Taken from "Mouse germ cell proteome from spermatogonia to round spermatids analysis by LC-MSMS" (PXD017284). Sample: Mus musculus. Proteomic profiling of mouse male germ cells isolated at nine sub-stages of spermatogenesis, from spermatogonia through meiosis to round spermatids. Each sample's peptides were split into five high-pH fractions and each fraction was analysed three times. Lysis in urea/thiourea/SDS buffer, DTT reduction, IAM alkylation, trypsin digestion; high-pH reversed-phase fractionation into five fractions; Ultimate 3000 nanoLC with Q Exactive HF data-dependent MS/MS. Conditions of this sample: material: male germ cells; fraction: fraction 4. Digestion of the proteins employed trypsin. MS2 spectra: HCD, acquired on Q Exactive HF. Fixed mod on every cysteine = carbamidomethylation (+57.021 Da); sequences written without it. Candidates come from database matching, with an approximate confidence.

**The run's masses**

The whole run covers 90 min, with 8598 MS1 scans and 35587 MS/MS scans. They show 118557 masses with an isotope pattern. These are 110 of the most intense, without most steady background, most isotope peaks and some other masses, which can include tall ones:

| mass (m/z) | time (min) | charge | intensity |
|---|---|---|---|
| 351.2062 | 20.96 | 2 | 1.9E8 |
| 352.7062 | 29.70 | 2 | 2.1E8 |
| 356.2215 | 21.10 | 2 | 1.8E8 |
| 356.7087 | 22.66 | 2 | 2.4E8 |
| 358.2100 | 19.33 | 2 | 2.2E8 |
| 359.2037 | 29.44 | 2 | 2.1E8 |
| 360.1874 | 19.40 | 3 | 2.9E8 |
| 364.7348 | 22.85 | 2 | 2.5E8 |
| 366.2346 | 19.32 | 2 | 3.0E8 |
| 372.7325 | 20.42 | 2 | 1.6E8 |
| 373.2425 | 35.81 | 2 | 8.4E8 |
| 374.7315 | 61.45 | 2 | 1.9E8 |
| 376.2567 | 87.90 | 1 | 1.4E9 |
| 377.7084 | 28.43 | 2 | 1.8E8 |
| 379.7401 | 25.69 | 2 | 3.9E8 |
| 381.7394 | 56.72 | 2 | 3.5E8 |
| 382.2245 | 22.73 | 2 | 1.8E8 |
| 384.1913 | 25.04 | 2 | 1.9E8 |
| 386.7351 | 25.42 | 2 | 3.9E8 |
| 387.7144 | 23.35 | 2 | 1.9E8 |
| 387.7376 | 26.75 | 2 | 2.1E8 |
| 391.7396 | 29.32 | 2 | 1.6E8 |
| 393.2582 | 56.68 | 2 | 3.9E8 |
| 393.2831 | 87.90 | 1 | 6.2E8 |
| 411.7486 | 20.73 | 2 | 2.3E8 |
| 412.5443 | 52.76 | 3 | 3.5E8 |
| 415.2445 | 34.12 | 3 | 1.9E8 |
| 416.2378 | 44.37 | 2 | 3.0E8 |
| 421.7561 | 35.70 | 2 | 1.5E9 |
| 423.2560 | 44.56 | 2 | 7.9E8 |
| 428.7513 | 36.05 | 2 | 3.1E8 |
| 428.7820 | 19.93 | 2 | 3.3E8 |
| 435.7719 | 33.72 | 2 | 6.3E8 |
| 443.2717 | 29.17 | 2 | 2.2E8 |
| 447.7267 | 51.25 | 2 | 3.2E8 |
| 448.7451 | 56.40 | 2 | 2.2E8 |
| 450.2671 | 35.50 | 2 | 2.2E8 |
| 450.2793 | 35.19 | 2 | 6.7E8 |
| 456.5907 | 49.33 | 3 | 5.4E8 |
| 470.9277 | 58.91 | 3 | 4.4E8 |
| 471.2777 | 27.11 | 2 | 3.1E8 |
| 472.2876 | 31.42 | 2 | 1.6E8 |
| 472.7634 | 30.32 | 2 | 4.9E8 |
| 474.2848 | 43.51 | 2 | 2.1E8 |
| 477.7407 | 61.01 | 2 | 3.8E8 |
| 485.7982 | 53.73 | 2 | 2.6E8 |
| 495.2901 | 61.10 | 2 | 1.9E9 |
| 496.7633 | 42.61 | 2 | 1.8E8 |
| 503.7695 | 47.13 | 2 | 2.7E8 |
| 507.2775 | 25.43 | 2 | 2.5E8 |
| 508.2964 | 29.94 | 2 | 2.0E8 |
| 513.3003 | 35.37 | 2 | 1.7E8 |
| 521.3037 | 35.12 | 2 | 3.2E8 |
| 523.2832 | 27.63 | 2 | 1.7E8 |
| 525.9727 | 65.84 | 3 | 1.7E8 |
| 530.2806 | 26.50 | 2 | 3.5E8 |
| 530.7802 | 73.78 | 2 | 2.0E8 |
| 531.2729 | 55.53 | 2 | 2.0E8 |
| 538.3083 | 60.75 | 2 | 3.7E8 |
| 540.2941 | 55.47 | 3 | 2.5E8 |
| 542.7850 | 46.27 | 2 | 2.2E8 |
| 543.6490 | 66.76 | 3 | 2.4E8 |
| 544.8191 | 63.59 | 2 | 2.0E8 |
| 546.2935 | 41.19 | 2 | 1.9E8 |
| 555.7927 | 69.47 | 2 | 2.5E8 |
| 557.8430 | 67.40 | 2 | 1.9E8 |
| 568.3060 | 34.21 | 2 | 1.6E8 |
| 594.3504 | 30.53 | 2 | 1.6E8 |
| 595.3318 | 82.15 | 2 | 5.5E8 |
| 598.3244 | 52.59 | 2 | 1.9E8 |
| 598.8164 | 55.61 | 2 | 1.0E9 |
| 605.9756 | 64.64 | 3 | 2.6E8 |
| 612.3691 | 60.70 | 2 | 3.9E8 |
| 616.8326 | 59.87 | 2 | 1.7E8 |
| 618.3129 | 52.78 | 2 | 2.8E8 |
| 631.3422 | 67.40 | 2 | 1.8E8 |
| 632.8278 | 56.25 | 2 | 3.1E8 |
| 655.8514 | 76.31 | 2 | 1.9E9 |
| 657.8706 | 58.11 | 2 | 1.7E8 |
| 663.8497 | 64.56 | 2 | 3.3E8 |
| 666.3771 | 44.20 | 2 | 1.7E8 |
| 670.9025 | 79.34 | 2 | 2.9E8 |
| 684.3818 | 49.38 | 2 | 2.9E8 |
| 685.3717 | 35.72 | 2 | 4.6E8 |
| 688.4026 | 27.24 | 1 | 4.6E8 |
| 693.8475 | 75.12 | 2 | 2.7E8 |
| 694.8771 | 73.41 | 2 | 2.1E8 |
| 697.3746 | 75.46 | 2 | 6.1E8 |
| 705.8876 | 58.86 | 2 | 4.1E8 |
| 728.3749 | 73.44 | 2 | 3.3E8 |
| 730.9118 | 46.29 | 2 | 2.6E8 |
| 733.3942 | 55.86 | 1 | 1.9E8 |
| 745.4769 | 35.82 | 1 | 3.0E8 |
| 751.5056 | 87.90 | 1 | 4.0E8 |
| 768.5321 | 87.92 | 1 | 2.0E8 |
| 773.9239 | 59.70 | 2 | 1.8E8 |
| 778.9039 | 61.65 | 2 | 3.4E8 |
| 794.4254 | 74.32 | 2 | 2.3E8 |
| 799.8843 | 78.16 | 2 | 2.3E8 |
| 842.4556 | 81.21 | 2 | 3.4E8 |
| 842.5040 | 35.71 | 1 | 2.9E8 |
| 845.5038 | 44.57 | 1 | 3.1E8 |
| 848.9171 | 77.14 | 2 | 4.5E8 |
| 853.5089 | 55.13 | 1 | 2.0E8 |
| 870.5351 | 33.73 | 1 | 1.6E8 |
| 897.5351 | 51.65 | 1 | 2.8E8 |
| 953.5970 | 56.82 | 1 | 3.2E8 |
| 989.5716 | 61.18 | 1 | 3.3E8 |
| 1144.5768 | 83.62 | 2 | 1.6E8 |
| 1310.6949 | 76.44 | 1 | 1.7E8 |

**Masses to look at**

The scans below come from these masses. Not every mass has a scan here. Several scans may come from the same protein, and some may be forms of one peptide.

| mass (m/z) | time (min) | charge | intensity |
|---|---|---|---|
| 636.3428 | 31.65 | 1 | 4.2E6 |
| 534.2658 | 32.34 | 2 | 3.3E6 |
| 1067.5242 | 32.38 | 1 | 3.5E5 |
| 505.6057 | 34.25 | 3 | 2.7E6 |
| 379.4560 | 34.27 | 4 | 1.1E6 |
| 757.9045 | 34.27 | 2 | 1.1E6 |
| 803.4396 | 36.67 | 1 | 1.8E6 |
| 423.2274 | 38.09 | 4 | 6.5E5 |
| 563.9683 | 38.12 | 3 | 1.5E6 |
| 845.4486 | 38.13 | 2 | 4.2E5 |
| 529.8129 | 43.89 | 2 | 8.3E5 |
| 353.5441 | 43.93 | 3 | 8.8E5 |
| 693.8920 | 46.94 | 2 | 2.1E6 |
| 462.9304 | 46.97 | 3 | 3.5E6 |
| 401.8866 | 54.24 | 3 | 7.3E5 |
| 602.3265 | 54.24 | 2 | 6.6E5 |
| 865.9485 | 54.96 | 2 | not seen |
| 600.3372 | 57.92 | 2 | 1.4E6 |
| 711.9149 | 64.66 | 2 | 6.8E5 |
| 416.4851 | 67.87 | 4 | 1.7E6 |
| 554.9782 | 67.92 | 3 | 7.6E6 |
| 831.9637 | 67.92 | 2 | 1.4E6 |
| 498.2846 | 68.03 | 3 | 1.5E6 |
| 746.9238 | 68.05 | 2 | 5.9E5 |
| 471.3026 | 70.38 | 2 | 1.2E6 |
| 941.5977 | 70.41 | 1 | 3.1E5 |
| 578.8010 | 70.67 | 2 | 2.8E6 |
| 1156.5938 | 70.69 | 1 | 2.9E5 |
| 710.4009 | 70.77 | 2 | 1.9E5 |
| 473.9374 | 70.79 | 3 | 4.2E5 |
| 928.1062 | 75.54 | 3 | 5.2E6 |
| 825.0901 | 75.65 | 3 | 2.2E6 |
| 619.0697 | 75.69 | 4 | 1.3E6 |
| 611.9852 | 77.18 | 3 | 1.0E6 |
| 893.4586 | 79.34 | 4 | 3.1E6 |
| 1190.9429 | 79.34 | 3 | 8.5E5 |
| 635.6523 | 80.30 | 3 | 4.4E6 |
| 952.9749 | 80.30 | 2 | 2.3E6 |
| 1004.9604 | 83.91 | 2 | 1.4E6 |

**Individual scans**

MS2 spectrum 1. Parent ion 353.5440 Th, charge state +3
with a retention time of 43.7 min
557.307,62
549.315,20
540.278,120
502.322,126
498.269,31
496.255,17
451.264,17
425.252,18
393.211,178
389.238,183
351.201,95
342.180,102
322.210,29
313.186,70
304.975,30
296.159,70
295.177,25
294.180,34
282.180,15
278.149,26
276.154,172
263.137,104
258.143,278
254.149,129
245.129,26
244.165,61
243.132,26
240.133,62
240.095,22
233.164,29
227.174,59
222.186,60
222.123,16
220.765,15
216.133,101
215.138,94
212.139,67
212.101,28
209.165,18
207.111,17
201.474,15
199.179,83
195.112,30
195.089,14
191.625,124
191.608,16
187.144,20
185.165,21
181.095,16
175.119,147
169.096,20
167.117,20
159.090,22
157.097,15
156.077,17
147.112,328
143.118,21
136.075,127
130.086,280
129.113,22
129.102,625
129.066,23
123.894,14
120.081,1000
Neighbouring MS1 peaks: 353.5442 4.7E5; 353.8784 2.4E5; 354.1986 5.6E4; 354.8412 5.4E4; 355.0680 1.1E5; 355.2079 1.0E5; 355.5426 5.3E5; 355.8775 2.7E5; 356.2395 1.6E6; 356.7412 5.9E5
Interpretation: SKPPFLLEK
Estimated confidence: 0.99
Ions assigned: {"147.112": "y1 +K", "276.154": "y2 +E", "389.238": "y3 +L", "502.322": "y4 +L", "216.133": "b2 +SK", "313.186": "b3 +P", "157.097": "b3(2+)", "557.307": "b5 +PF", "129.102": "y1-H2O", "130.086": "y1-NH3", "258.143": "y2-H2O", "295.177": "b3-H2O", "296.159": "b3-NH3", "393.211": "b4-NH3", "540.278": "b5-NH3", "167.117": "int(PP-CO)", "195.112": "int(PP)", "199.179": "int(LL-CO)", "215.138": "int(LE-CO)", "227.174": "int(LL)", "243.132": "int(LE)", "245.129": "int(PF)", "342.180": "int(PPF)", "120.081": "imm F"}

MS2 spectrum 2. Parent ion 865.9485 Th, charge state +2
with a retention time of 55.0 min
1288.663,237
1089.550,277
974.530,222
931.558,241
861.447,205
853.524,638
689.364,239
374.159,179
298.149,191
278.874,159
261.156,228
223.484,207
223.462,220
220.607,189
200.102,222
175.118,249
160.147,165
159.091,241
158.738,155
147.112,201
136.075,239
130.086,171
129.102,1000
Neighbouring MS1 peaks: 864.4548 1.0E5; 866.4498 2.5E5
Interpretation: KWQAQDLATPQAFAR
Estimated confidence: 0.90
Ions assigned: {"175.118": "y1 +R", "689.364": "y6", "861.447": "y8 +AT", "974.530": "y9 +L", "1089.550": "y10 +D", "1288.663": "y12 +AQ", "298.149": "b2-NH3", "159.091": "imm W"}

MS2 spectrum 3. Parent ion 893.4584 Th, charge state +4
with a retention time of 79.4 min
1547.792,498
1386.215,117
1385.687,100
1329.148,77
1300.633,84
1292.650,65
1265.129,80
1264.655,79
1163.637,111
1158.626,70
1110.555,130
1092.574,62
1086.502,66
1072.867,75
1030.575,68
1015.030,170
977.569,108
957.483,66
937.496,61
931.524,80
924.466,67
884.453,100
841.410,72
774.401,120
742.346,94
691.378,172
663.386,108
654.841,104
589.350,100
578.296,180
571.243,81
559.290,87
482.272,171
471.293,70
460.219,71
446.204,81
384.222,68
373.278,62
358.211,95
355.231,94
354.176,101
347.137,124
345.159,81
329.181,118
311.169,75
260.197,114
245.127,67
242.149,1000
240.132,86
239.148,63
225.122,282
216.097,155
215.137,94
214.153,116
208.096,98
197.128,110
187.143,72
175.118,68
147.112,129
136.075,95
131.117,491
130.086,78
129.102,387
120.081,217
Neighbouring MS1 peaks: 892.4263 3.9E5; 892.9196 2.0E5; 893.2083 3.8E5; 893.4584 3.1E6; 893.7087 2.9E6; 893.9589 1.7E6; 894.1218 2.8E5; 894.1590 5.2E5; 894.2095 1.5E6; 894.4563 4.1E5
Interpretation: LQLTNMVIEGGHFTPGAQKPSAEADFQLSEILK with an M+1 precursor
Estimated confidence: 0.90
Ions assigned: {"147.112": "y1 +K", "260.197": "y2 +L", "373.278": "y3 +I", "187.143": "y3(2+)", "589.350": "y5 +SE", "977.569": "y8 +FQL", "1092.574": "y9 +D", "1163.637": "y10 +A", "1292.650": "y11 +E", "1547.792": "y14 +PSA", "774.401": "y14(2+)", "559.290": "y15(3+) +K", "1015.030": "y19(2+)", "1264.655": "y24(2+)", "1329.148": "y25(2+) +E", "1385.687": "y26(2+) +I", "242.149": "b2 +LQ", "355.231": "b3 +L", "129.102": "y1-H2O", "130.086": "y1-NH3", "957.483": "y18-H2O(2+)", "225.122": "b2-NH3", "214.153": "a2", "197.128": "int(LT-H2O)", "215.137": "int(LT)", "216.097": "int(TN)", "311.169": "int(LTN-H2O)", "329.181": "int(LTN)", "345.159": "int(NMV)", "347.137": "int(TNM)", "354.176": "int(PGAQ)", "384.222": "int(KPSA)", "446.204": "int(TNMV)", "460.219": "int(LTNM)", "482.272": "int(PGAQK)", "120.081": "imm F"}

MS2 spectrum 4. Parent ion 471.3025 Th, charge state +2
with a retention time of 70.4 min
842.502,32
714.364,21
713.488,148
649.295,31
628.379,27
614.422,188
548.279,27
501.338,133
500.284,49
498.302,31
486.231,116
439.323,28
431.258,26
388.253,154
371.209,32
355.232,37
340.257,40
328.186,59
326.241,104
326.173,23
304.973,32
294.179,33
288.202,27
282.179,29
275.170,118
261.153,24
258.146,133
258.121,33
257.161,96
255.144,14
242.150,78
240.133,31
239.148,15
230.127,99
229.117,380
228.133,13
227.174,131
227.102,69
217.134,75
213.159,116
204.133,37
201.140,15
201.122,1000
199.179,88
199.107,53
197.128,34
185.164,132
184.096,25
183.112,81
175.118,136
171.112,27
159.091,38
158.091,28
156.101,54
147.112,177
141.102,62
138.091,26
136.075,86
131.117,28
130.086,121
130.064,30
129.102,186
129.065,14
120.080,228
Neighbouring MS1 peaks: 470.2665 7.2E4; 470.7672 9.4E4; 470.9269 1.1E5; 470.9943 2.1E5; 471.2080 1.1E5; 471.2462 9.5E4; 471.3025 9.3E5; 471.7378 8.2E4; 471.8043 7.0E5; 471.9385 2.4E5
Interpretation: DLVLLLQK
Estimated confidence: 0.99
Ions assigned: {"147.112": "y1 +K", "275.170": "y2 +Q", "388.253": "y3 +L", "501.338": "y4 +L", "614.422": "y5 +L", "713.488": "y6 +V", "229.117": "b2 +DL", "328.186": "b3 +V", "129.102": "y1-H2O", "130.086": "y1-NH3", "257.161": "y2-H2O", "258.146": "y2-NH3", "201.122": "a2", "185.164": "int(LV-CO)", "199.179": "int(LL-CO)", "213.159": "int(LV)", "227.174": "int(LL)", "242.150": "int(LQ)", "326.241": "int(LVL)", "340.257": "int(LLL)", "355.232": "int(LLQ)", "439.323": "int(LVLL)"}

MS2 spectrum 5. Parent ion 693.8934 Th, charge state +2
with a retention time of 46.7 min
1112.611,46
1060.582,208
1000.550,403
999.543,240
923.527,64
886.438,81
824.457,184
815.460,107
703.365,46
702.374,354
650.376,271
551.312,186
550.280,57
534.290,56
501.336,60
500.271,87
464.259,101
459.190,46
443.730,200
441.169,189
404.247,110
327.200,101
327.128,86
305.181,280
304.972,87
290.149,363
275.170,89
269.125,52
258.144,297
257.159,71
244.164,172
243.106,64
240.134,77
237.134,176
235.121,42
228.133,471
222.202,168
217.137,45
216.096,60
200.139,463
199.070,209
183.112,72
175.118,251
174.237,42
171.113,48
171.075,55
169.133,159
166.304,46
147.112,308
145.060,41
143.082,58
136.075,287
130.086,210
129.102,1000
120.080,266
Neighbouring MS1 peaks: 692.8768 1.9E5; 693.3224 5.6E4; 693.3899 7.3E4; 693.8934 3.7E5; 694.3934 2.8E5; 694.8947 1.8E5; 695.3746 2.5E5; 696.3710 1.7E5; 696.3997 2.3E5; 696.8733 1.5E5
Interpretation: NLVHVAHDLIQK
Estimated confidence: 0.99
Ions assigned: {"147.112": "y1 +K", "275.170": "y2 +Q", "501.336": "y4 +LI", "824.457": "y7 +AHD", "923.527": "y8 +V", "1060.582": "y9 +H", "228.133": "b2 +NL", "327.200": "b3 +V", "464.259": "b4 +H", "886.438": "b8", "443.730": "b8(2+)", "999.543": "b9 +L", "500.271": "b9(2+)", "1112.611": "b10 +I", "129.102": "y1-H2O", "130.086": "y1-NH3", "257.159": "y2-H2O", "258.144": "y2-NH3", "200.139": "a2"}

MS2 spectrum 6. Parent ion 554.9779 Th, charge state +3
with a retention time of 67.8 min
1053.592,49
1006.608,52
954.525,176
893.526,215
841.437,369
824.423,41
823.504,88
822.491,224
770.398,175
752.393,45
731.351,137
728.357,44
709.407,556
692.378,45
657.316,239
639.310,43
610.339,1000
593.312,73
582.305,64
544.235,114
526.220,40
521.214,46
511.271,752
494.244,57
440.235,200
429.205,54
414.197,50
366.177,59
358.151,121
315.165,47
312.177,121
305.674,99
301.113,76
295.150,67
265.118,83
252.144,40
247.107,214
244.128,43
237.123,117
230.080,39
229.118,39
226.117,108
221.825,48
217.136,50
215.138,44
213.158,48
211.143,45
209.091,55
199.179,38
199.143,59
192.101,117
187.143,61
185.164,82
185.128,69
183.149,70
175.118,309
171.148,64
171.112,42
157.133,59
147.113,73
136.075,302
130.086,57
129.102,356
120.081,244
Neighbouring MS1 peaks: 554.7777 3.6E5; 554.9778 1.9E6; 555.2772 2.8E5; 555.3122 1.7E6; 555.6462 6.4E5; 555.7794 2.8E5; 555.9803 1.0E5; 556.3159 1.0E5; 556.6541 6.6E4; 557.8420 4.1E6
Interpretation: DKGQDLLALVVAQHR
Estimated confidence: 0.90
Lower-ranked matches: KDGQDLLALVVAQHR 0.05
The order of two neighbouring residues is in doubt.
Ions assigned (top candidate): {"175.118": "y1 +R", "312.177": "y2 +H", "440.235": "y3 +Q", "511.271": "y4 +A", "610.339": "y5 +V", "305.674": "y5(2+)", "709.407": "y6 +V", "822.491": "y7 +L", "893.526": "y8 +A", "1006.608": "y9 +L", "244.128": "b2 +DK", "429.205": "b4 +GQ", "544.235": "b5 +D", "657.316": "b6 +L", "770.398": "b7 +L", "841.437": "b8 +A", "954.525": "b9 +L", "1053.592": "b10 +V", "295.150": "y2-NH3", "494.244": "y4-NH3", "593.312": "y5-NH3", "692.378": "y6-NH3", "226.117": "b2-H2O", "526.220": "b5-H2O", "639.310": "b6-H2O", "752.393": "b7-H2O", "157.133": "int(LA-CO)", "171.112": "int(VA)", "171.148": "int(VV-CO)", "185.128": "int(LA)", "185.164": "int(LV-CO)", "199.143": "int(VV)", "213.158": "int(LV)", "229.118": "int(DL)", "301.113": "int(GQD)", "414.197": "int(GQDL)"}

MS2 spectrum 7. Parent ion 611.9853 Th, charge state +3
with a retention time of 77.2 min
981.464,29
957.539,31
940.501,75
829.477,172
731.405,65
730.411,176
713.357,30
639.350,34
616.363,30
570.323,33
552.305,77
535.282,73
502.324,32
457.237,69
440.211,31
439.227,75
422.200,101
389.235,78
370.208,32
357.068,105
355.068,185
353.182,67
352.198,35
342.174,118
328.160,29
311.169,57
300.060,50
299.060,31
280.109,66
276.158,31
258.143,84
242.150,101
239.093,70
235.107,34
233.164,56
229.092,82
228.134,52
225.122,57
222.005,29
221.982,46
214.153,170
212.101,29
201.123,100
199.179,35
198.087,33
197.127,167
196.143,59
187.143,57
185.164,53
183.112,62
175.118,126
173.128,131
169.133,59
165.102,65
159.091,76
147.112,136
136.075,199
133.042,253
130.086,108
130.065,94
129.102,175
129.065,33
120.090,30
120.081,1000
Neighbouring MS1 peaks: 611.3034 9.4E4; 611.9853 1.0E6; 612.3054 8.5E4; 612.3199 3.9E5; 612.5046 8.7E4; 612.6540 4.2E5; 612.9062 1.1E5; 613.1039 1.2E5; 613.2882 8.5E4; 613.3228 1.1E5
Interpretation: QIQSLCFQVNNLLEK
Estimated confidence: 0.99
Ions assigned: {"147.112": "y1 +K", "276.158": "y2 +E", "389.235": "y3 +L", "502.324": "y4 +L", "616.363": "y5 +N", "730.411": "y6 +N", "829.477": "y7 +V", "957.539": "y8 +Q", "242.150": "b2 +QI", "370.208": "b3 +Q", "457.237": "b4 +S", "570.323": "b5 +L", "129.102": "y1-H2O", "130.086": "y1-NH3", "258.143": "y2-H2O", "940.501": "y8-NH3", "225.122": "b2-NH3", "352.198": "b3-H2O", "353.182": "b3-NH3", "439.227": "b4-H2O", "440.211": "b4-NH3", "552.305": "b5-H2O", "214.153": "a2", "173.128": "int(SL-CO)", "183.112": "int(SL-H2O)", "201.123": "int(SL)", "228.134": "int(QV)", "229.092": "int(NN)", "328.160": "int(VNN)", "342.174": "int(QVN)", "120.081": "imm F", "133.042": "imm C(cam)"}

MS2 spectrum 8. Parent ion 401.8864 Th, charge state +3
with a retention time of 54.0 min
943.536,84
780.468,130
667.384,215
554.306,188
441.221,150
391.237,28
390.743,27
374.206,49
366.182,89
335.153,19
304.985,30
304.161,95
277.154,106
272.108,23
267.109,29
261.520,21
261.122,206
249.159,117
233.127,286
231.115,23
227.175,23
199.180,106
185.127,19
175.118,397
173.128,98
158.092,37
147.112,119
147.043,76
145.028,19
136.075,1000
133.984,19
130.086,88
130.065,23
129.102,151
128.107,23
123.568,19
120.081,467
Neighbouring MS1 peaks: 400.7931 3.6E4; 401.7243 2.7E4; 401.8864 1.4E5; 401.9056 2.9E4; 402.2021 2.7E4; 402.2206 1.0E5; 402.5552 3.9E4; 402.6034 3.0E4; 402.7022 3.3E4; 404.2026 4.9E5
Interpretation: YPYLLLHER
Estimated confidence: 0.99
Ions assigned: {"175.118": "y1 +R", "304.161": "y2 +E", "441.221": "y3 +H", "554.306": "y4 +L", "667.384": "y5 +L", "780.468": "y6 +L", "390.743": "y6(2+)", "943.536": "y7 +Y", "261.122": "b2 +YP", "158.092": "y1-NH3", "233.127": "a2", "199.180": "int(LL-CO)", "227.175": "int(LL)", "249.159": "int(YL-CO)", "267.109": "int(HE)", "277.154": "int(YL)", "374.206": "int(PYL)", "136.075": "imm Y"}

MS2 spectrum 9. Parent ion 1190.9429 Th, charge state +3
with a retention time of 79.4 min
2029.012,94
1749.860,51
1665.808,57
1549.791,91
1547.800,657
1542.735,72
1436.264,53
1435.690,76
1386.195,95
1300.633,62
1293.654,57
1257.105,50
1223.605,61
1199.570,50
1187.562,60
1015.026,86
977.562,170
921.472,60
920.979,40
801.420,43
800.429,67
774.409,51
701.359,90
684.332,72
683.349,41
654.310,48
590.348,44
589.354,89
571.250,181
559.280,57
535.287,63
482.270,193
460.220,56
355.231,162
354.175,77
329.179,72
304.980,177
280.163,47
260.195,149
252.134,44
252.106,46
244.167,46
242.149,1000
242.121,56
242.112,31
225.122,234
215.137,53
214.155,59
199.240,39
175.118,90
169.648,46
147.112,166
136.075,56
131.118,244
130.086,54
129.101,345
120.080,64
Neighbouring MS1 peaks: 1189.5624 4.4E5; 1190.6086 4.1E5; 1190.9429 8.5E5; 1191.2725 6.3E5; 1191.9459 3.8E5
Interpretation: LQLTNMVIEGGHFTPGAQKPSAEADFQLSEILK with an M+1 precursor
Estimated confidence: 0.90
Ions assigned: {"147.112": "y1 +K", "260.195": "y2 +L", "589.354": "y5 +SEI", "977.562": "y8 +FQL", "1547.800": "y14", "1015.026": "y19(2+)", "242.149": "b2 +LQ", "355.231": "b3 +L", "701.359": "b6 +TNM", "800.429": "b7 +V", "1293.654": "b12", "129.101": "y1-H2O", "130.086": "y1-NH3", "225.122": "b2-NH3", "683.349": "b6-H2O", "684.332": "b6-NH3", "1749.860": "b17-NH3", "214.155": "a2", "215.137": "int(LT)", "252.106": "int(GGH)", "329.179": "int(LTN)", "354.175": "int(PGAQ)", "460.220": "int(LTNM)", "482.270": "int(PGAQK)", "120.080": "imm F"}

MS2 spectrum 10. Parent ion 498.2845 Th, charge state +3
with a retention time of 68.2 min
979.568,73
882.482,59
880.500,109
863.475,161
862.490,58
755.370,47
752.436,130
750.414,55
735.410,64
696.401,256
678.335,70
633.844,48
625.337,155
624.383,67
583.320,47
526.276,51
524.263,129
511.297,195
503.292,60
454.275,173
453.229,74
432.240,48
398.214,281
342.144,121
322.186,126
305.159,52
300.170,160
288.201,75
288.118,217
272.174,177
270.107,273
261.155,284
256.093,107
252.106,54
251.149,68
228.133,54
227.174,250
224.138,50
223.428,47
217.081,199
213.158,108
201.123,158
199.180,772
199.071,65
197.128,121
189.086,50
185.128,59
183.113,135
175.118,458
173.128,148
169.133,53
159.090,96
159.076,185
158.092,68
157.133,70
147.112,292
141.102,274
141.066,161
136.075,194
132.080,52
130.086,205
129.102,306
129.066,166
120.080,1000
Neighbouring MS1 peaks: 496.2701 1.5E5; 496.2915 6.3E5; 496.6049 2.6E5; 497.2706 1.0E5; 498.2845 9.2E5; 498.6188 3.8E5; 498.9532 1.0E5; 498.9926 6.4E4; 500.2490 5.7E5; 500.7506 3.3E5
Interpretation: LLASEVQQLLHNK
Estimated confidence: 0.99
Ions assigned: {"147.112": "y1 +K", "261.155": "y2 +N", "398.214": "y3 +H", "511.297": "y4 +L", "624.383": "y5 +L", "752.436": "y6 +Q", "880.500": "y7 +Q", "979.568": "y8 +V", "633.844": "y11(2+) +ASE", "227.174": "b2 +LL", "129.102": "y1-H2O", "130.086": "y1-NH3", "735.410": "y6-NH3", "863.475": "y7-NH3", "432.240": "y7-NH3(2+)", "625.337": "y11-NH3(2+)", "199.180": "a2", "270.107": "int(ASE-H2O)", "288.118": "int(ASE)"}

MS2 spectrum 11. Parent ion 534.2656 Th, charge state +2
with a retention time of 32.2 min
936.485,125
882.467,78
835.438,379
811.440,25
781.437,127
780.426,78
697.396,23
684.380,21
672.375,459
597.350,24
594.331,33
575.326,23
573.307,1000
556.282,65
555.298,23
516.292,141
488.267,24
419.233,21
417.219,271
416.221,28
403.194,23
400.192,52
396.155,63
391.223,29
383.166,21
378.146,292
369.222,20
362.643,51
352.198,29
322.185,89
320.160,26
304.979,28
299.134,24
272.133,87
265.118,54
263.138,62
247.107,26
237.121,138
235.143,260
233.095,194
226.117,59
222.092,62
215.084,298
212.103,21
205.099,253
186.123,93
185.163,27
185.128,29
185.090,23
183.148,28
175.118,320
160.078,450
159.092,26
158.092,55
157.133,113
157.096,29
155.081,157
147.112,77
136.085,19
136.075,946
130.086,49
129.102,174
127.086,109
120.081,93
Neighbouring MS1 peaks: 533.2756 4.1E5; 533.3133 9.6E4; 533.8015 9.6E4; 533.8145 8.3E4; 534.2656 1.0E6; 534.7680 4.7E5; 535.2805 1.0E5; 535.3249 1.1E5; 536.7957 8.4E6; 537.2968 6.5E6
Interpretation: MTYVGVGANR
Estimated confidence: 0.99
Ions assigned: {"175.118": "y1 +R", "417.219": "y4 +GAN", "516.292": "y5 +V", "573.307": "y6 +G", "672.375": "y7 +V", "835.438": "y8 +Y", "936.485": "y9 +T", "233.095": "b2 +MT", "396.155": "b3 +Y", "158.092": "y1-NH3", "272.133": "y2-NH3", "400.192": "y4-NH3", "556.282": "y6-NH3", "215.084": "b2-H2O", "378.146": "b3-H2O", "205.099": "a2", "129.102": "int(VG-CO)", "157.096": "int(VG)", "235.143": "int(YV-CO)", "237.121": "int(TY-CO)", "247.107": "int(TY-H2O)", "263.138": "int(YV)", "265.118": "int(TY)", "320.160": "int(YVG)", "136.075": "imm Y"}

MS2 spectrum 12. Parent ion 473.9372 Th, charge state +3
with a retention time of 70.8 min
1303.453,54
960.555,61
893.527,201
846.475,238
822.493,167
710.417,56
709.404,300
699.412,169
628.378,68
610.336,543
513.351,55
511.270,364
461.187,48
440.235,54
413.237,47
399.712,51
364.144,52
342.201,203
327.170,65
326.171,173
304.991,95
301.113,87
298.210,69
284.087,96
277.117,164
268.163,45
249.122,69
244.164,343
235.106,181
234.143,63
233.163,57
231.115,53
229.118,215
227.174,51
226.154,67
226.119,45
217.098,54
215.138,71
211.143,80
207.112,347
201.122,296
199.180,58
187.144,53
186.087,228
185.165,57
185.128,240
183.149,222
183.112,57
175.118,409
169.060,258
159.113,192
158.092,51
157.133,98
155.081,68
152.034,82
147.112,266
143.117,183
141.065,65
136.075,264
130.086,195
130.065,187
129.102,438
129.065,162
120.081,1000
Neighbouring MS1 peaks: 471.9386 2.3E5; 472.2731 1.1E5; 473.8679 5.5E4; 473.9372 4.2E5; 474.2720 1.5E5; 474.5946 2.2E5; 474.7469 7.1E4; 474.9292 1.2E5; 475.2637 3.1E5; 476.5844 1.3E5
Against scan 6, this peptide measures about 243.12 Da lighter. The peaks in common include that scan's y1, y3, y4, y5, y6, y7 and y8. Shifted by that mass: scan 6's b4 to 186.087 (b2 here), b5 to 301.113 (b3 here).
Interpretation: GQDLLALVVAQHR
Estimated confidence: 0.99
Ions assigned: {"175.118": "y1 +R", "440.235": "y3 +QH", "511.270": "y4 +A", "610.336": "y5 +V", "709.404": "y6 +V", "822.493": "y7 +L", "893.527": "y8 +A", "186.087": "b2 +GQ", "301.113": "b3 +D", "169.060": "b2-NH3", "284.087": "b3-NH3", "158.092": "a2", "298.210": "int(LLA)", "342.201": "int(DLL)", "413.237": "int(DLLA)"}

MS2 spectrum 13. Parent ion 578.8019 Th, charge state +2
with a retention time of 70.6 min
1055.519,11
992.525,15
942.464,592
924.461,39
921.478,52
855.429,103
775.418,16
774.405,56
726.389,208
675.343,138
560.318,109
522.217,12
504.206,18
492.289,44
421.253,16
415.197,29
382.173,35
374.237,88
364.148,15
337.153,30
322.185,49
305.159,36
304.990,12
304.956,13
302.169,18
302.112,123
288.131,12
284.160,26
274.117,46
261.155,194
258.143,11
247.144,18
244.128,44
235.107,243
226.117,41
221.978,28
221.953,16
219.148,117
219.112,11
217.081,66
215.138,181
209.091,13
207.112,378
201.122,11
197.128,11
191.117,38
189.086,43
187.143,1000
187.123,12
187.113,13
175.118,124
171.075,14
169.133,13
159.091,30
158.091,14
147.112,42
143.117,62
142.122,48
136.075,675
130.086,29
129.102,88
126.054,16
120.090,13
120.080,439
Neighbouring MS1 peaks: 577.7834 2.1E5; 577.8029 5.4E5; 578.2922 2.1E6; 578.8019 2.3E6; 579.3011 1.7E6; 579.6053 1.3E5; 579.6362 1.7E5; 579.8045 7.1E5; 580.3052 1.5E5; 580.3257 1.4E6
Interpretation: TLSEFSAVFR
Estimated confidence: 0.99
Ions assigned: {"175.118": "y1 +R", "322.185": "y2 +F", "421.253": "y3 +V", "492.289": "y4 +A", "726.389": "y6 +FS", "855.429": "y7 +E", "942.464": "y8 +S", "215.138": "b2 +TL", "302.169": "b3 +S", "158.091": "y1-NH3", "305.159": "y2-NH3", "197.128": "b2-H2O", "284.160": "b3-H2O", "187.143": "a2", "189.086": "int(SE-CO)", "201.122": "int(LS)", "207.112": "int(FS-CO)", "217.081": "int(SE)", "219.148": "int(VF-CO)", "235.107": "int(FS)", "247.144": "int(VF)", "258.143": "int(SAV)", "364.148": "int(SEF)", "120.080": "imm F"}

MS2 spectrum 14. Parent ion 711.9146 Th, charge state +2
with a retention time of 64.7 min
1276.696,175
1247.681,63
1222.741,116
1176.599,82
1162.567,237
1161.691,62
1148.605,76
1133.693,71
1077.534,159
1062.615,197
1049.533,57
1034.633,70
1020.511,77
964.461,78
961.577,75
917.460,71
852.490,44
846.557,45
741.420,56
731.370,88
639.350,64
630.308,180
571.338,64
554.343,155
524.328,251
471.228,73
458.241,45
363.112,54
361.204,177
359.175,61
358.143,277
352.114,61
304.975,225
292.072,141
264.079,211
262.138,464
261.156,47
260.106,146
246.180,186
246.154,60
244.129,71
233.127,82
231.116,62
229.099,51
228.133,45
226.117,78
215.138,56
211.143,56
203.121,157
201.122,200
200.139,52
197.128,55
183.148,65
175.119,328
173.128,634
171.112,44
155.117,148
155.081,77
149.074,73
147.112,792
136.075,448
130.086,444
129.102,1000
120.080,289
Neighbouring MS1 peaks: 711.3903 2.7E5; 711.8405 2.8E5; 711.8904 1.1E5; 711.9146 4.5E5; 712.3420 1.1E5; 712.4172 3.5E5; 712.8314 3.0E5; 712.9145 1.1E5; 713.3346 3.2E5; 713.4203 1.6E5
Interpretation: SIDGPIRLPIVDK
Estimated confidence: 0.99
Ions assigned: {"147.112": "y1 +K", "262.138": "y2 +D", "361.204": "y3 +V", "571.338": "y5 +PI", "554.343": "y10(2+)", "201.122": "b2 +SI", "852.490": "b8", "1062.615": "b10 +PI", "1161.691": "b11 +V", "129.102": "y1-H2O", "130.086": "y1-NH3", "244.129": "y2-H2O", "173.128": "a2", "1034.633": "a10", "1133.693": "a11"}

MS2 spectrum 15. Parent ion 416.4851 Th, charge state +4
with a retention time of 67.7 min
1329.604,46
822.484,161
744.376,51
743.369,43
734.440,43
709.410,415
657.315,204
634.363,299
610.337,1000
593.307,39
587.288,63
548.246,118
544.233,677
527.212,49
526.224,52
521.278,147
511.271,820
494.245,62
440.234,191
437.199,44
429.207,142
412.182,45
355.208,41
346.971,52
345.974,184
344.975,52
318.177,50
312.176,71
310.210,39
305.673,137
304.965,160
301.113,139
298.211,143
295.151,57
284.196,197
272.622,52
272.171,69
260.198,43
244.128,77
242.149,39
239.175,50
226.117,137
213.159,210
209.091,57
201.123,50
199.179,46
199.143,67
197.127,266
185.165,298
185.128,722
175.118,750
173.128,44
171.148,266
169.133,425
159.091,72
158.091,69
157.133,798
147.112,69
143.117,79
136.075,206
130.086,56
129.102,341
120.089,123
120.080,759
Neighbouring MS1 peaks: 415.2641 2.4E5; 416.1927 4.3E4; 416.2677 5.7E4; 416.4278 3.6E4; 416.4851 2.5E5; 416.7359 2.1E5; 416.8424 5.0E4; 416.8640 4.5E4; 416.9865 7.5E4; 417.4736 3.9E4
The same neutral mass as scan 6, at another charge and at about the same time. The peaks in common include that scan's y1, y2, y3, y4, y5, y5(2+), y6 and y7.
Interpretation: DKGQDLLALVVAQHR
Estimated confidence: 0.98
Ions assigned: {"175.118": "y1 +R", "312.176": "y2 +H", "440.234": "y3 +Q", "511.271": "y4 +A", "610.337": "y5 +V", "305.673": "y5(2+)", "709.410": "y6 +V", "355.208": "y6(2+)", "822.484": "y7 +L", "244.128": "b2 +DK", "429.207": "b4 +GQ", "544.233": "b5 +D", "272.622": "b5(2+)", "657.315": "b6 +L", "158.091": "y1-NH3", "295.151": "y2-NH3", "494.245": "y4-NH3", "593.307": "y5-NH3", "226.117": "b2-H2O", "412.182": "b4-NH3", "526.224": "b5-H2O", "527.212": "b5-NH3", "157.133": "int(LA-CO)", "171.148": "int(VV-CO)", "185.128": "int(LA)", "185.165": "int(LV-CO)", "199.143": "int(VV)", "213.159": "int(LV)", "284.196": "int(ALV)", "298.211": "int(LLA)", "301.113": "int(GQD)"}

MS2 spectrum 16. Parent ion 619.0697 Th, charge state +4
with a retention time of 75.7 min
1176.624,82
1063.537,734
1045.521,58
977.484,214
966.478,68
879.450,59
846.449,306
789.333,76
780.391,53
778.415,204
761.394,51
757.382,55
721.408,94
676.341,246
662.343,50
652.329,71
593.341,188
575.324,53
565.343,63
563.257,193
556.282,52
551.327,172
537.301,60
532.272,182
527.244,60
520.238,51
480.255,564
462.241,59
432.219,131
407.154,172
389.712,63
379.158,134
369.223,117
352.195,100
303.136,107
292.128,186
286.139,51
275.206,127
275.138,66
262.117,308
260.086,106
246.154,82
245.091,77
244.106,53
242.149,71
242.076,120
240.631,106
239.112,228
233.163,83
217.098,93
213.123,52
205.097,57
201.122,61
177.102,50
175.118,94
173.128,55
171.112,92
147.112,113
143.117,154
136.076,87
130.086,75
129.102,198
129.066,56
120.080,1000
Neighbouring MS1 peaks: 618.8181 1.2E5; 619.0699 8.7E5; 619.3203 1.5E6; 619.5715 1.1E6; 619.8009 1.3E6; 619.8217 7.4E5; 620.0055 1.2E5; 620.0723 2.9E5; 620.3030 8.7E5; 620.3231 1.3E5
Interpretation: HTLQLQGLDSGFIPSVQDFDKK
Estimated confidence: 0.99
Ions assigned: {"147.112": "y1 +K", "275.206": "y2 +K", "537.301": "y4 +FD", "652.329": "y5 +D", "780.391": "y6 +Q", "879.450": "y7 +V", "966.478": "y8 +S", "1063.537": "y9 +P", "532.272": "y9(2+)", "1176.624": "y10 +I", "662.343": "y11(2+) +F", "239.112": "b2 +HT", "352.195": "b3 +L", "480.255": "b4 +Q", "240.631": "b4(2+)", "593.341": "b5 +L", "721.408": "b6 +Q", "778.415": "b7 +G", "389.712": "b7(2+)", "129.102": "y1-H2O", "130.086": "y1-NH3", "1045.521": "y9-H2O", "462.241": "b4-H2O", "575.324": "b5-H2O", "761.394": "b7-NH3", "565.343": "a5", "143.117": "int(GL-CO)", "171.112": "int(GL)", "177.102": "int(GF-CO)", "205.097": "int(GF)", "242.076": "int(DSG-H2O)", "242.149": "int(LQ)", "260.086": "int(DSG)", "286.139": "int(GLD)", "292.128": "int(SGF)", "407.154": "int(DSGF)", "527.244": "int(PSVQD)", "120.080": "imm F"}
Likely co-fragmented peptide: FNMGLLMGEAR, 2+, precursor 619.80. Ions: y1 175.118, y2 246.154, b2 262.117, y4 432.219, y5 563.257, b6 676.341, y8 846.449, y9 977.484

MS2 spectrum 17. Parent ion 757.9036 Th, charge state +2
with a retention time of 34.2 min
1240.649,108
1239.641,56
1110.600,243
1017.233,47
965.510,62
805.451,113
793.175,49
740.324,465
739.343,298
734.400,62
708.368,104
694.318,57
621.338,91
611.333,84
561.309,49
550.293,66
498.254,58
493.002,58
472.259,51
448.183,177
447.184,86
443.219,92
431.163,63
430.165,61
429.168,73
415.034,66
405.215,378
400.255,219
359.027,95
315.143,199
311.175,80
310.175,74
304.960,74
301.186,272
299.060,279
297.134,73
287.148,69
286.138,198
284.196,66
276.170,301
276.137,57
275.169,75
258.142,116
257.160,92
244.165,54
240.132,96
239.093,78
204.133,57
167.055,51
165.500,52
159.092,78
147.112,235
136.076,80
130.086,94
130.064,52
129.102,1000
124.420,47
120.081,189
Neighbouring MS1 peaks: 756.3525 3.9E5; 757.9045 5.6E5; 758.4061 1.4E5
Interpretation: FKEPAHALAFQQK
Estimated confidence: 0.99
Ions assigned: {"147.112": "y1 +K", "275.169": "y2 +Q", "550.293": "y4 +FQ", "621.338": "y5 +A", "805.451": "y7 +AL", "1110.600": "y10 +PAH", "1239.641": "y11 +E", "276.170": "b2 +FK", "405.215": "b3 +E", "965.510": "b9", "1240.649": "b11 +FQ", "129.102": "y1-H2O", "130.086": "y1-NH3", "257.160": "y2-H2O", "258.142": "y2-NH3", "561.309": "int(PAHALA)", "120.081": "imm F"}

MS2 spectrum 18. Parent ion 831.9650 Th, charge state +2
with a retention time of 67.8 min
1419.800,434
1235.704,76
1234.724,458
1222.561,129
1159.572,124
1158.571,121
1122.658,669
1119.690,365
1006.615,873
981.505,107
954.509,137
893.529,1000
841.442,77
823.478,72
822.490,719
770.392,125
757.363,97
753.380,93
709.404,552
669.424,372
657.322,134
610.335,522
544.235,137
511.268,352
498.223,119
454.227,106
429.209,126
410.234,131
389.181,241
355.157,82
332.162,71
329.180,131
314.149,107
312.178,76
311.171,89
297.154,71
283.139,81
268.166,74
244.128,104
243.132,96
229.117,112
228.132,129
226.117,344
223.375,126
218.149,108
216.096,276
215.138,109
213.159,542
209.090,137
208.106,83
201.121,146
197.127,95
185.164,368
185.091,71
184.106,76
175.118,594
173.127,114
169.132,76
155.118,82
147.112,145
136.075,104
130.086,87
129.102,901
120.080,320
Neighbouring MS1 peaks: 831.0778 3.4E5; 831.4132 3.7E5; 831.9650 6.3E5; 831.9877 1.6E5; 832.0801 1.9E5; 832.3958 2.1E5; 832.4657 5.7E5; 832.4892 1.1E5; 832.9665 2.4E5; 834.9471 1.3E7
The same neutral mass as scan 6, in a different charge state and at about the same time. Shared peaks include scan 6's y1, y2, y4, y5, y6, y7, y8 and y9.
Interpretation: DKGQDLLALVVAQHR
Estimated confidence: 0.99
Ions assigned: {"175.118": "y1 +R", "312.178": "y2 +H", "511.268": "y4 +AQ", "610.335": "y5 +V", "709.404": "y6 +V", "822.490": "y7 +L", "893.529": "y8 +A", "1006.615": "y9 +L", "1119.690": "y10 +L", "1234.724": "y11 +D", "1419.800": "y13 +GQ", "244.128": "b2 +DK", "429.209": "b4 +GQ", "544.235": "b5 +D", "657.322": "b6 +L", "770.392": "b7 +L", "841.442": "b8 +A", "954.509": "b9 +L", "226.117": "b2-H2O", "283.139": "b3-H2O", "753.380": "b7-NH3", "185.164": "int(LV-CO)", "201.121": "int(DL-CO)", "213.159": "int(LV)", "229.117": "int(DL)"}

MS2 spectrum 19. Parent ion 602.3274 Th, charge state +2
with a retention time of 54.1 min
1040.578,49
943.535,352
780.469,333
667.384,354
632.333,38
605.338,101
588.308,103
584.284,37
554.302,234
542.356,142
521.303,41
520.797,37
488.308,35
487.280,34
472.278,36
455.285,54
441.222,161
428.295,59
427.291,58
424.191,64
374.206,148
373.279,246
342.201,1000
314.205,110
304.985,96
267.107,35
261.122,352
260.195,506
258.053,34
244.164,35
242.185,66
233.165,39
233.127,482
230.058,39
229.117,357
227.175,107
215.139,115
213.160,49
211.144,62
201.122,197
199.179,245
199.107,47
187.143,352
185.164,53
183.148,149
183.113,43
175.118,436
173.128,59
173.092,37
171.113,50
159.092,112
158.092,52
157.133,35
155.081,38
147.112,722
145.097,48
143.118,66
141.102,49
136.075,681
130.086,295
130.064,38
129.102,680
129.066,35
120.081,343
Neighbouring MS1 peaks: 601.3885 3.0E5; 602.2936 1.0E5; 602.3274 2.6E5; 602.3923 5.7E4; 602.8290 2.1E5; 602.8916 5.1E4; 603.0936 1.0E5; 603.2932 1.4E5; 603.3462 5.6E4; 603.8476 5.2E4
The same neutral mass as scan 8, at another charge and at about the same time. Recurring here: scan 8's b2, y1, y3, y4, y5, y6 and y7.
Interpretation: YPYLLLHER
Estimated confidence: 0.99
Ions assigned: {"175.118": "y1 +R", "441.222": "y3 +HE", "554.302": "y4 +L", "667.384": "y5 +L", "780.469": "y6 +L", "943.535": "y7 +Y", "472.278": "y7(2+)", "1040.578": "y8 +P", "520.797": "y8(2+)", "261.122": "b2 +YP", "424.191": "b3 +Y", "158.092": "y1-NH3", "632.333": "b5-H2O", "233.127": "a2", "374.206": "int(PYL)", "136.075": "imm Y", "521.303": "y8(2+)+i"}

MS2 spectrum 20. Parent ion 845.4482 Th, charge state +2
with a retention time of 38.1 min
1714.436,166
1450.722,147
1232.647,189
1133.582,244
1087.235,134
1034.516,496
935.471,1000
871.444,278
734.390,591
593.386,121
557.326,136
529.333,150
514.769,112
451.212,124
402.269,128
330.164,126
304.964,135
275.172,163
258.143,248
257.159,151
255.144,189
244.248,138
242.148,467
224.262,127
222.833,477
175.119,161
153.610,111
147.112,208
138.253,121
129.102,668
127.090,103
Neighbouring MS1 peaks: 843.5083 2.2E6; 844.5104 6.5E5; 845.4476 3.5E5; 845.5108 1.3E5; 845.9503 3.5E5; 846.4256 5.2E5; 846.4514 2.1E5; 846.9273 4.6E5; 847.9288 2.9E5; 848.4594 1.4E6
Interpretation: KTEVVVYHGMSALQK
Estimated confidence: 0.99
Ions assigned: {"147.112": "y1 +K", "275.172": "y2 +Q", "734.390": "y7", "871.444": "y8 +H", "1034.516": "y9 +Y", "1133.582": "y10 +V", "1232.647": "y11 +V", "557.326": "b5", "129.102": "y1-H2O", "257.159": "y2-H2O", "258.143": "y2-NH3", "529.333": "a5", "330.164": "int(TEV)"}

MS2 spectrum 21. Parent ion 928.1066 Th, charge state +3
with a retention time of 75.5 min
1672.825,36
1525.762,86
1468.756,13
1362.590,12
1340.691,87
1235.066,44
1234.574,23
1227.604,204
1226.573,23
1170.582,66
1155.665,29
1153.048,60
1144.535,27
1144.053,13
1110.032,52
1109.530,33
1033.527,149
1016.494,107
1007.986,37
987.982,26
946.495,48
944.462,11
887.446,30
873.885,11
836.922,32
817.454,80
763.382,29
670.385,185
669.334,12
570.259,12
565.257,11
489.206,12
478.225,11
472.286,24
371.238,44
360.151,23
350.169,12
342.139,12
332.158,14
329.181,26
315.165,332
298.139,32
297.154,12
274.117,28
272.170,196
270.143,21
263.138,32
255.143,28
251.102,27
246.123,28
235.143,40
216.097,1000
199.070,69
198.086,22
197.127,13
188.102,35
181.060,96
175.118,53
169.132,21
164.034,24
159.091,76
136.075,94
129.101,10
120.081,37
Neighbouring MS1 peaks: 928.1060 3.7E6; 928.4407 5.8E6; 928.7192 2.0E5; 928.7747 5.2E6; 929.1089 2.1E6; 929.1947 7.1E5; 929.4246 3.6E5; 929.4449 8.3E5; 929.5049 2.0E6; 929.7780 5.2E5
Interpretation: SQVYSWGSNTFGQLGHSEFPTTVPR
Estimated confidence: 0.99
Ions assigned: {"175.118": "y1 +R", "272.170": "y2 +P", "371.238": "y3 +V", "472.286": "y4 +T", "670.385": "y6 +PT", "817.454": "y7 +F", "946.495": "y8 +E", "1033.527": "y9 +S", "1170.582": "y10 +H", "1227.604": "y11 +G", "1340.691": "y12 +L", "1468.756": "y13 +Q", "1525.762": "y14 +G", "763.382": "y14(2+)", "1672.825": "y15 +F", "836.922": "y15(2+)", "887.446": "y16(2+) +T", "944.462": "y17(2+) +N", "987.982": "y18(2+) +S", "1016.494": "y19(2+) +G", "1109.530": "y20(2+) +W", "1153.048": "y21(2+) +S", "1234.574": "y22(2+) +Y", "216.097": "b2 +SQ", "315.165": "b3 +V", "478.225": "b4 +Y", "565.257": "b5 +S", "255.143": "y2-NH3", "1007.986": "y19-NH3(2+)", "1144.053": "y21-H2O(2+)", "1144.535": "y21-NH3(2+)", "198.086": "b2-H2O", "199.070": "b2-NH3", "297.154": "b3-H2O", "298.139": "b3-NH3", "188.102": "a2", "169.132": "int(VP-CO)", "197.127": "int(VP)", "235.143": "int(VY-CO)", "246.123": "int(SW-CO)", "251.102": "int(YS)", "263.138": "int(VY)", "274.117": "int(SW)", "332.158": "int(VYS-H2O)", "350.169": "int(VYS)", "360.151": "int(GSNT)", "120.081": "imm F", "136.075": "imm Y", "159.091": "imm W", "1110.032": "y20(2+)+i", "1235.066": "y22(2+)+i"}

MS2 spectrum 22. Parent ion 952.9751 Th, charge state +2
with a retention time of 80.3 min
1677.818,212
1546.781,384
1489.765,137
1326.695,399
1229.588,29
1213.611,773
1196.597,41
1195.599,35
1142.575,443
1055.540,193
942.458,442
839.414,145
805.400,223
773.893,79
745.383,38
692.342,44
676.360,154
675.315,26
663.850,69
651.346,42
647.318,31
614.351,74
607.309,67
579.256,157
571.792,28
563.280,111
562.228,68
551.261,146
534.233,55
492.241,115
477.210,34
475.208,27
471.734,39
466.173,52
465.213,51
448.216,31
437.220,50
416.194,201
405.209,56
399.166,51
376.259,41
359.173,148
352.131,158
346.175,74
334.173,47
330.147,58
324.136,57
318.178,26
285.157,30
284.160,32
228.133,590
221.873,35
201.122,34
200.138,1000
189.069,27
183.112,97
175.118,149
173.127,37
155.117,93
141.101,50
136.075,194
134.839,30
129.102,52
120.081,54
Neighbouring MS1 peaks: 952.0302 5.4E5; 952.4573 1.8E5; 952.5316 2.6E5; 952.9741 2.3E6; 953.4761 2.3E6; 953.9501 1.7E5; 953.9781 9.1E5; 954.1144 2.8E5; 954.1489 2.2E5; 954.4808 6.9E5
Interpretation: NIMGYIASLHELASTER
Estimated confidence: 0.99
Ions assigned: {"175.118": "y1 +R", "405.209": "y3 +TE", "492.241": "y4 +S", "563.280": "y5 +A", "676.360": "y6 +L", "805.400": "y7 +E", "942.458": "y8 +H", "471.734": "y8(2+)", "1055.540": "y9 +L", "1142.575": "y10 +S", "571.792": "y10(2+)", "1213.611": "y11 +A", "607.309": "y11(2+)", "1326.695": "y12 +I", "663.850": "y12(2+)", "1489.765": "y13 +Y", "745.383": "y13(2+)", "1546.781": "y14 +G", "773.893": "y14(2+)", "1677.818": "y15 +M", "839.414": "y15(2+)", "228.133": "b2 +NI", "359.173": "b3 +M", "416.194": "b4 +G", "579.256": "b5 +Y", "692.342": "b6 +I", "1229.588": "b11", "475.208": "y4-NH3", "1195.599": "y11-H2O", "399.166": "b4-NH3", "562.228": "b5-NH3", "675.315": "b6-NH3", "200.138": "a2", "551.261": "a5", "173.127": "int(SL-CO)", "183.112": "int(SL-H2O)", "189.069": "int(MG)", "201.122": "int(SL)", "334.173": "int(GYI)", "352.131": "int(MGY)", "465.213": "int(IMGY)", "136.075": "imm Y", "1196.597": "y11-H2O+i"}

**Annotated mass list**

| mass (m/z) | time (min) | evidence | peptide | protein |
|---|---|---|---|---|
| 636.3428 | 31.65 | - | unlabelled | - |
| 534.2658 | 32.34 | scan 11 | MTYVGVGANR | Als2 |
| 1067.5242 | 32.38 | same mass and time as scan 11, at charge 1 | MTYVGVGANR | Als2 |
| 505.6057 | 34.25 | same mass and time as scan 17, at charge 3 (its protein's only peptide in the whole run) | FKEPAHALAFQQK | Rbm33 (rests on one peptide) |
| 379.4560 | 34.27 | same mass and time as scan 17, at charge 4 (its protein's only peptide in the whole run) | FKEPAHALAFQQK | Rbm33 (rests on one peptide) |
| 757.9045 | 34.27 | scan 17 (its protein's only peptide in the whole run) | FKEPAHALAFQQK | Rbm33 (rests on one peptide) |
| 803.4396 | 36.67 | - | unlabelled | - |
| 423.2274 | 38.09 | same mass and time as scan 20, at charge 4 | KTEVVVYHGMSALQK | Chd1l |
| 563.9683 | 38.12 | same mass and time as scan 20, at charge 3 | KTEVVVYHGMSALQK | Chd1l |
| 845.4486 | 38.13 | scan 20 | KTEVVVYHGMSALQK | Chd1l |
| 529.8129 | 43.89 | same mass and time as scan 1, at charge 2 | SKPPFLLEK | Nckap1l |
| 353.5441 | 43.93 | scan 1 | SKPPFLLEK | Nckap1l |
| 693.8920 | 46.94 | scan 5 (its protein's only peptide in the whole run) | NLVHVAHDLIQK | Fam118b (rests on one peptide) |
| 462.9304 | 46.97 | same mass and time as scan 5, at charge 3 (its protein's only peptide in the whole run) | NLVHVAHDLIQK | Fam118b (rests on one peptide) |
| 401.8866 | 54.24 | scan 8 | YPYLLLHER | Setx |
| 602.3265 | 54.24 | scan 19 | YPYLLLHER | Setx |
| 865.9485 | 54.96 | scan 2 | KWQAQDLATPQAFAR | Sirt5 |
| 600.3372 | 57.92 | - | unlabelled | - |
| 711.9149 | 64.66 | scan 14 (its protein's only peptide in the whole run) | SIDGPIRLPIVDK | Gspt2 (rests on one peptide) |
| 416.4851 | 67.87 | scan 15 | DKGQDLLALVVAQHR | Chd1l |
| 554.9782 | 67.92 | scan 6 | DKGQDLLALVVAQHR | Chd1l |
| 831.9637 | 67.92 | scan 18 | DKGQDLLALVVAQHR | Chd1l |
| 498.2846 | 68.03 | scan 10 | LLASEVQQLLHNK | Pced1b |
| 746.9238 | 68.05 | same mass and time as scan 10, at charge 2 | LLASEVQQLLHNK | Pced1b |
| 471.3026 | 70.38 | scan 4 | DLVLLLQK | Pced1b (or a close relative) |
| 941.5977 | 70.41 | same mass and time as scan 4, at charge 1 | DLVLLLQK | Pced1b (or a close relative) |
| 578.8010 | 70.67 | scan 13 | TLSEFSAVFR | Chd1l |
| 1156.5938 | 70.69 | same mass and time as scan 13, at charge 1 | TLSEFSAVFR | Chd1l |
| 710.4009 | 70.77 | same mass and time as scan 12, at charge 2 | GQDLLALVVAQHR | Chd1l |
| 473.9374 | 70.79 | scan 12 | GQDLLALVVAQHR | Chd1l |
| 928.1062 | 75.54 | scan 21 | SQVYSWGSNTFGQLGHSEFPTTVPR | Als2 |
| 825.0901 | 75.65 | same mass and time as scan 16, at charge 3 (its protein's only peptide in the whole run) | HTLQLQGLDSGFIPSVQDFDKK | Osbpl9 (rests on one peptide) |
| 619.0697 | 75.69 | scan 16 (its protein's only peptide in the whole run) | HTLQLQGLDSGFIPSVQDFDKK | Osbpl9 (rests on one peptide) |
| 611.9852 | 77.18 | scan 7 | QIQSLCFQVNNLLEK | Cops4 |
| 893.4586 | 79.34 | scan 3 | LQLTNMVIEGGHFTPGAQKPSAEADFQLSEILK with an M+1 precursor | Chd1l |
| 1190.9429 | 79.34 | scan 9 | LQLTNMVIEGGHFTPGAQKPSAEADFQLSEILK with an M+1 precursor | Chd1l |
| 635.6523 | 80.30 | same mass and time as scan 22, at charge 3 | NIMGYIASLHELASTER | Als2 |
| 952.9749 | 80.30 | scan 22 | NIMGYIASLHELASTER | Als2 |
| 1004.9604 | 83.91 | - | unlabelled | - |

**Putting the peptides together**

- Scans 3, 6, 9, 12, 13, 15, 18 and 20: 5 peptides of Chromodomain-helicase-DNA-binding protein 1-like (Chd1l, Q9CXF7). These scans cover residues 183-192, 267-281, 481-513 and 797-811 of its 900 residues.
- Scans 4 and 10: 2 peptides of PC-esterase domain-containing protein 1B (Pced1b, Q8BGX1). These scans cover residues 4-16 and 32-39 of its 433 residues. 1 of the peptides could also come from a close relative.
- Scans 11, 21 and 22: 3 peptides of Alsin (Als2, Q920R0). These scans cover residues 572-596, 681-697 and 1390-1399 of its 1651 residues.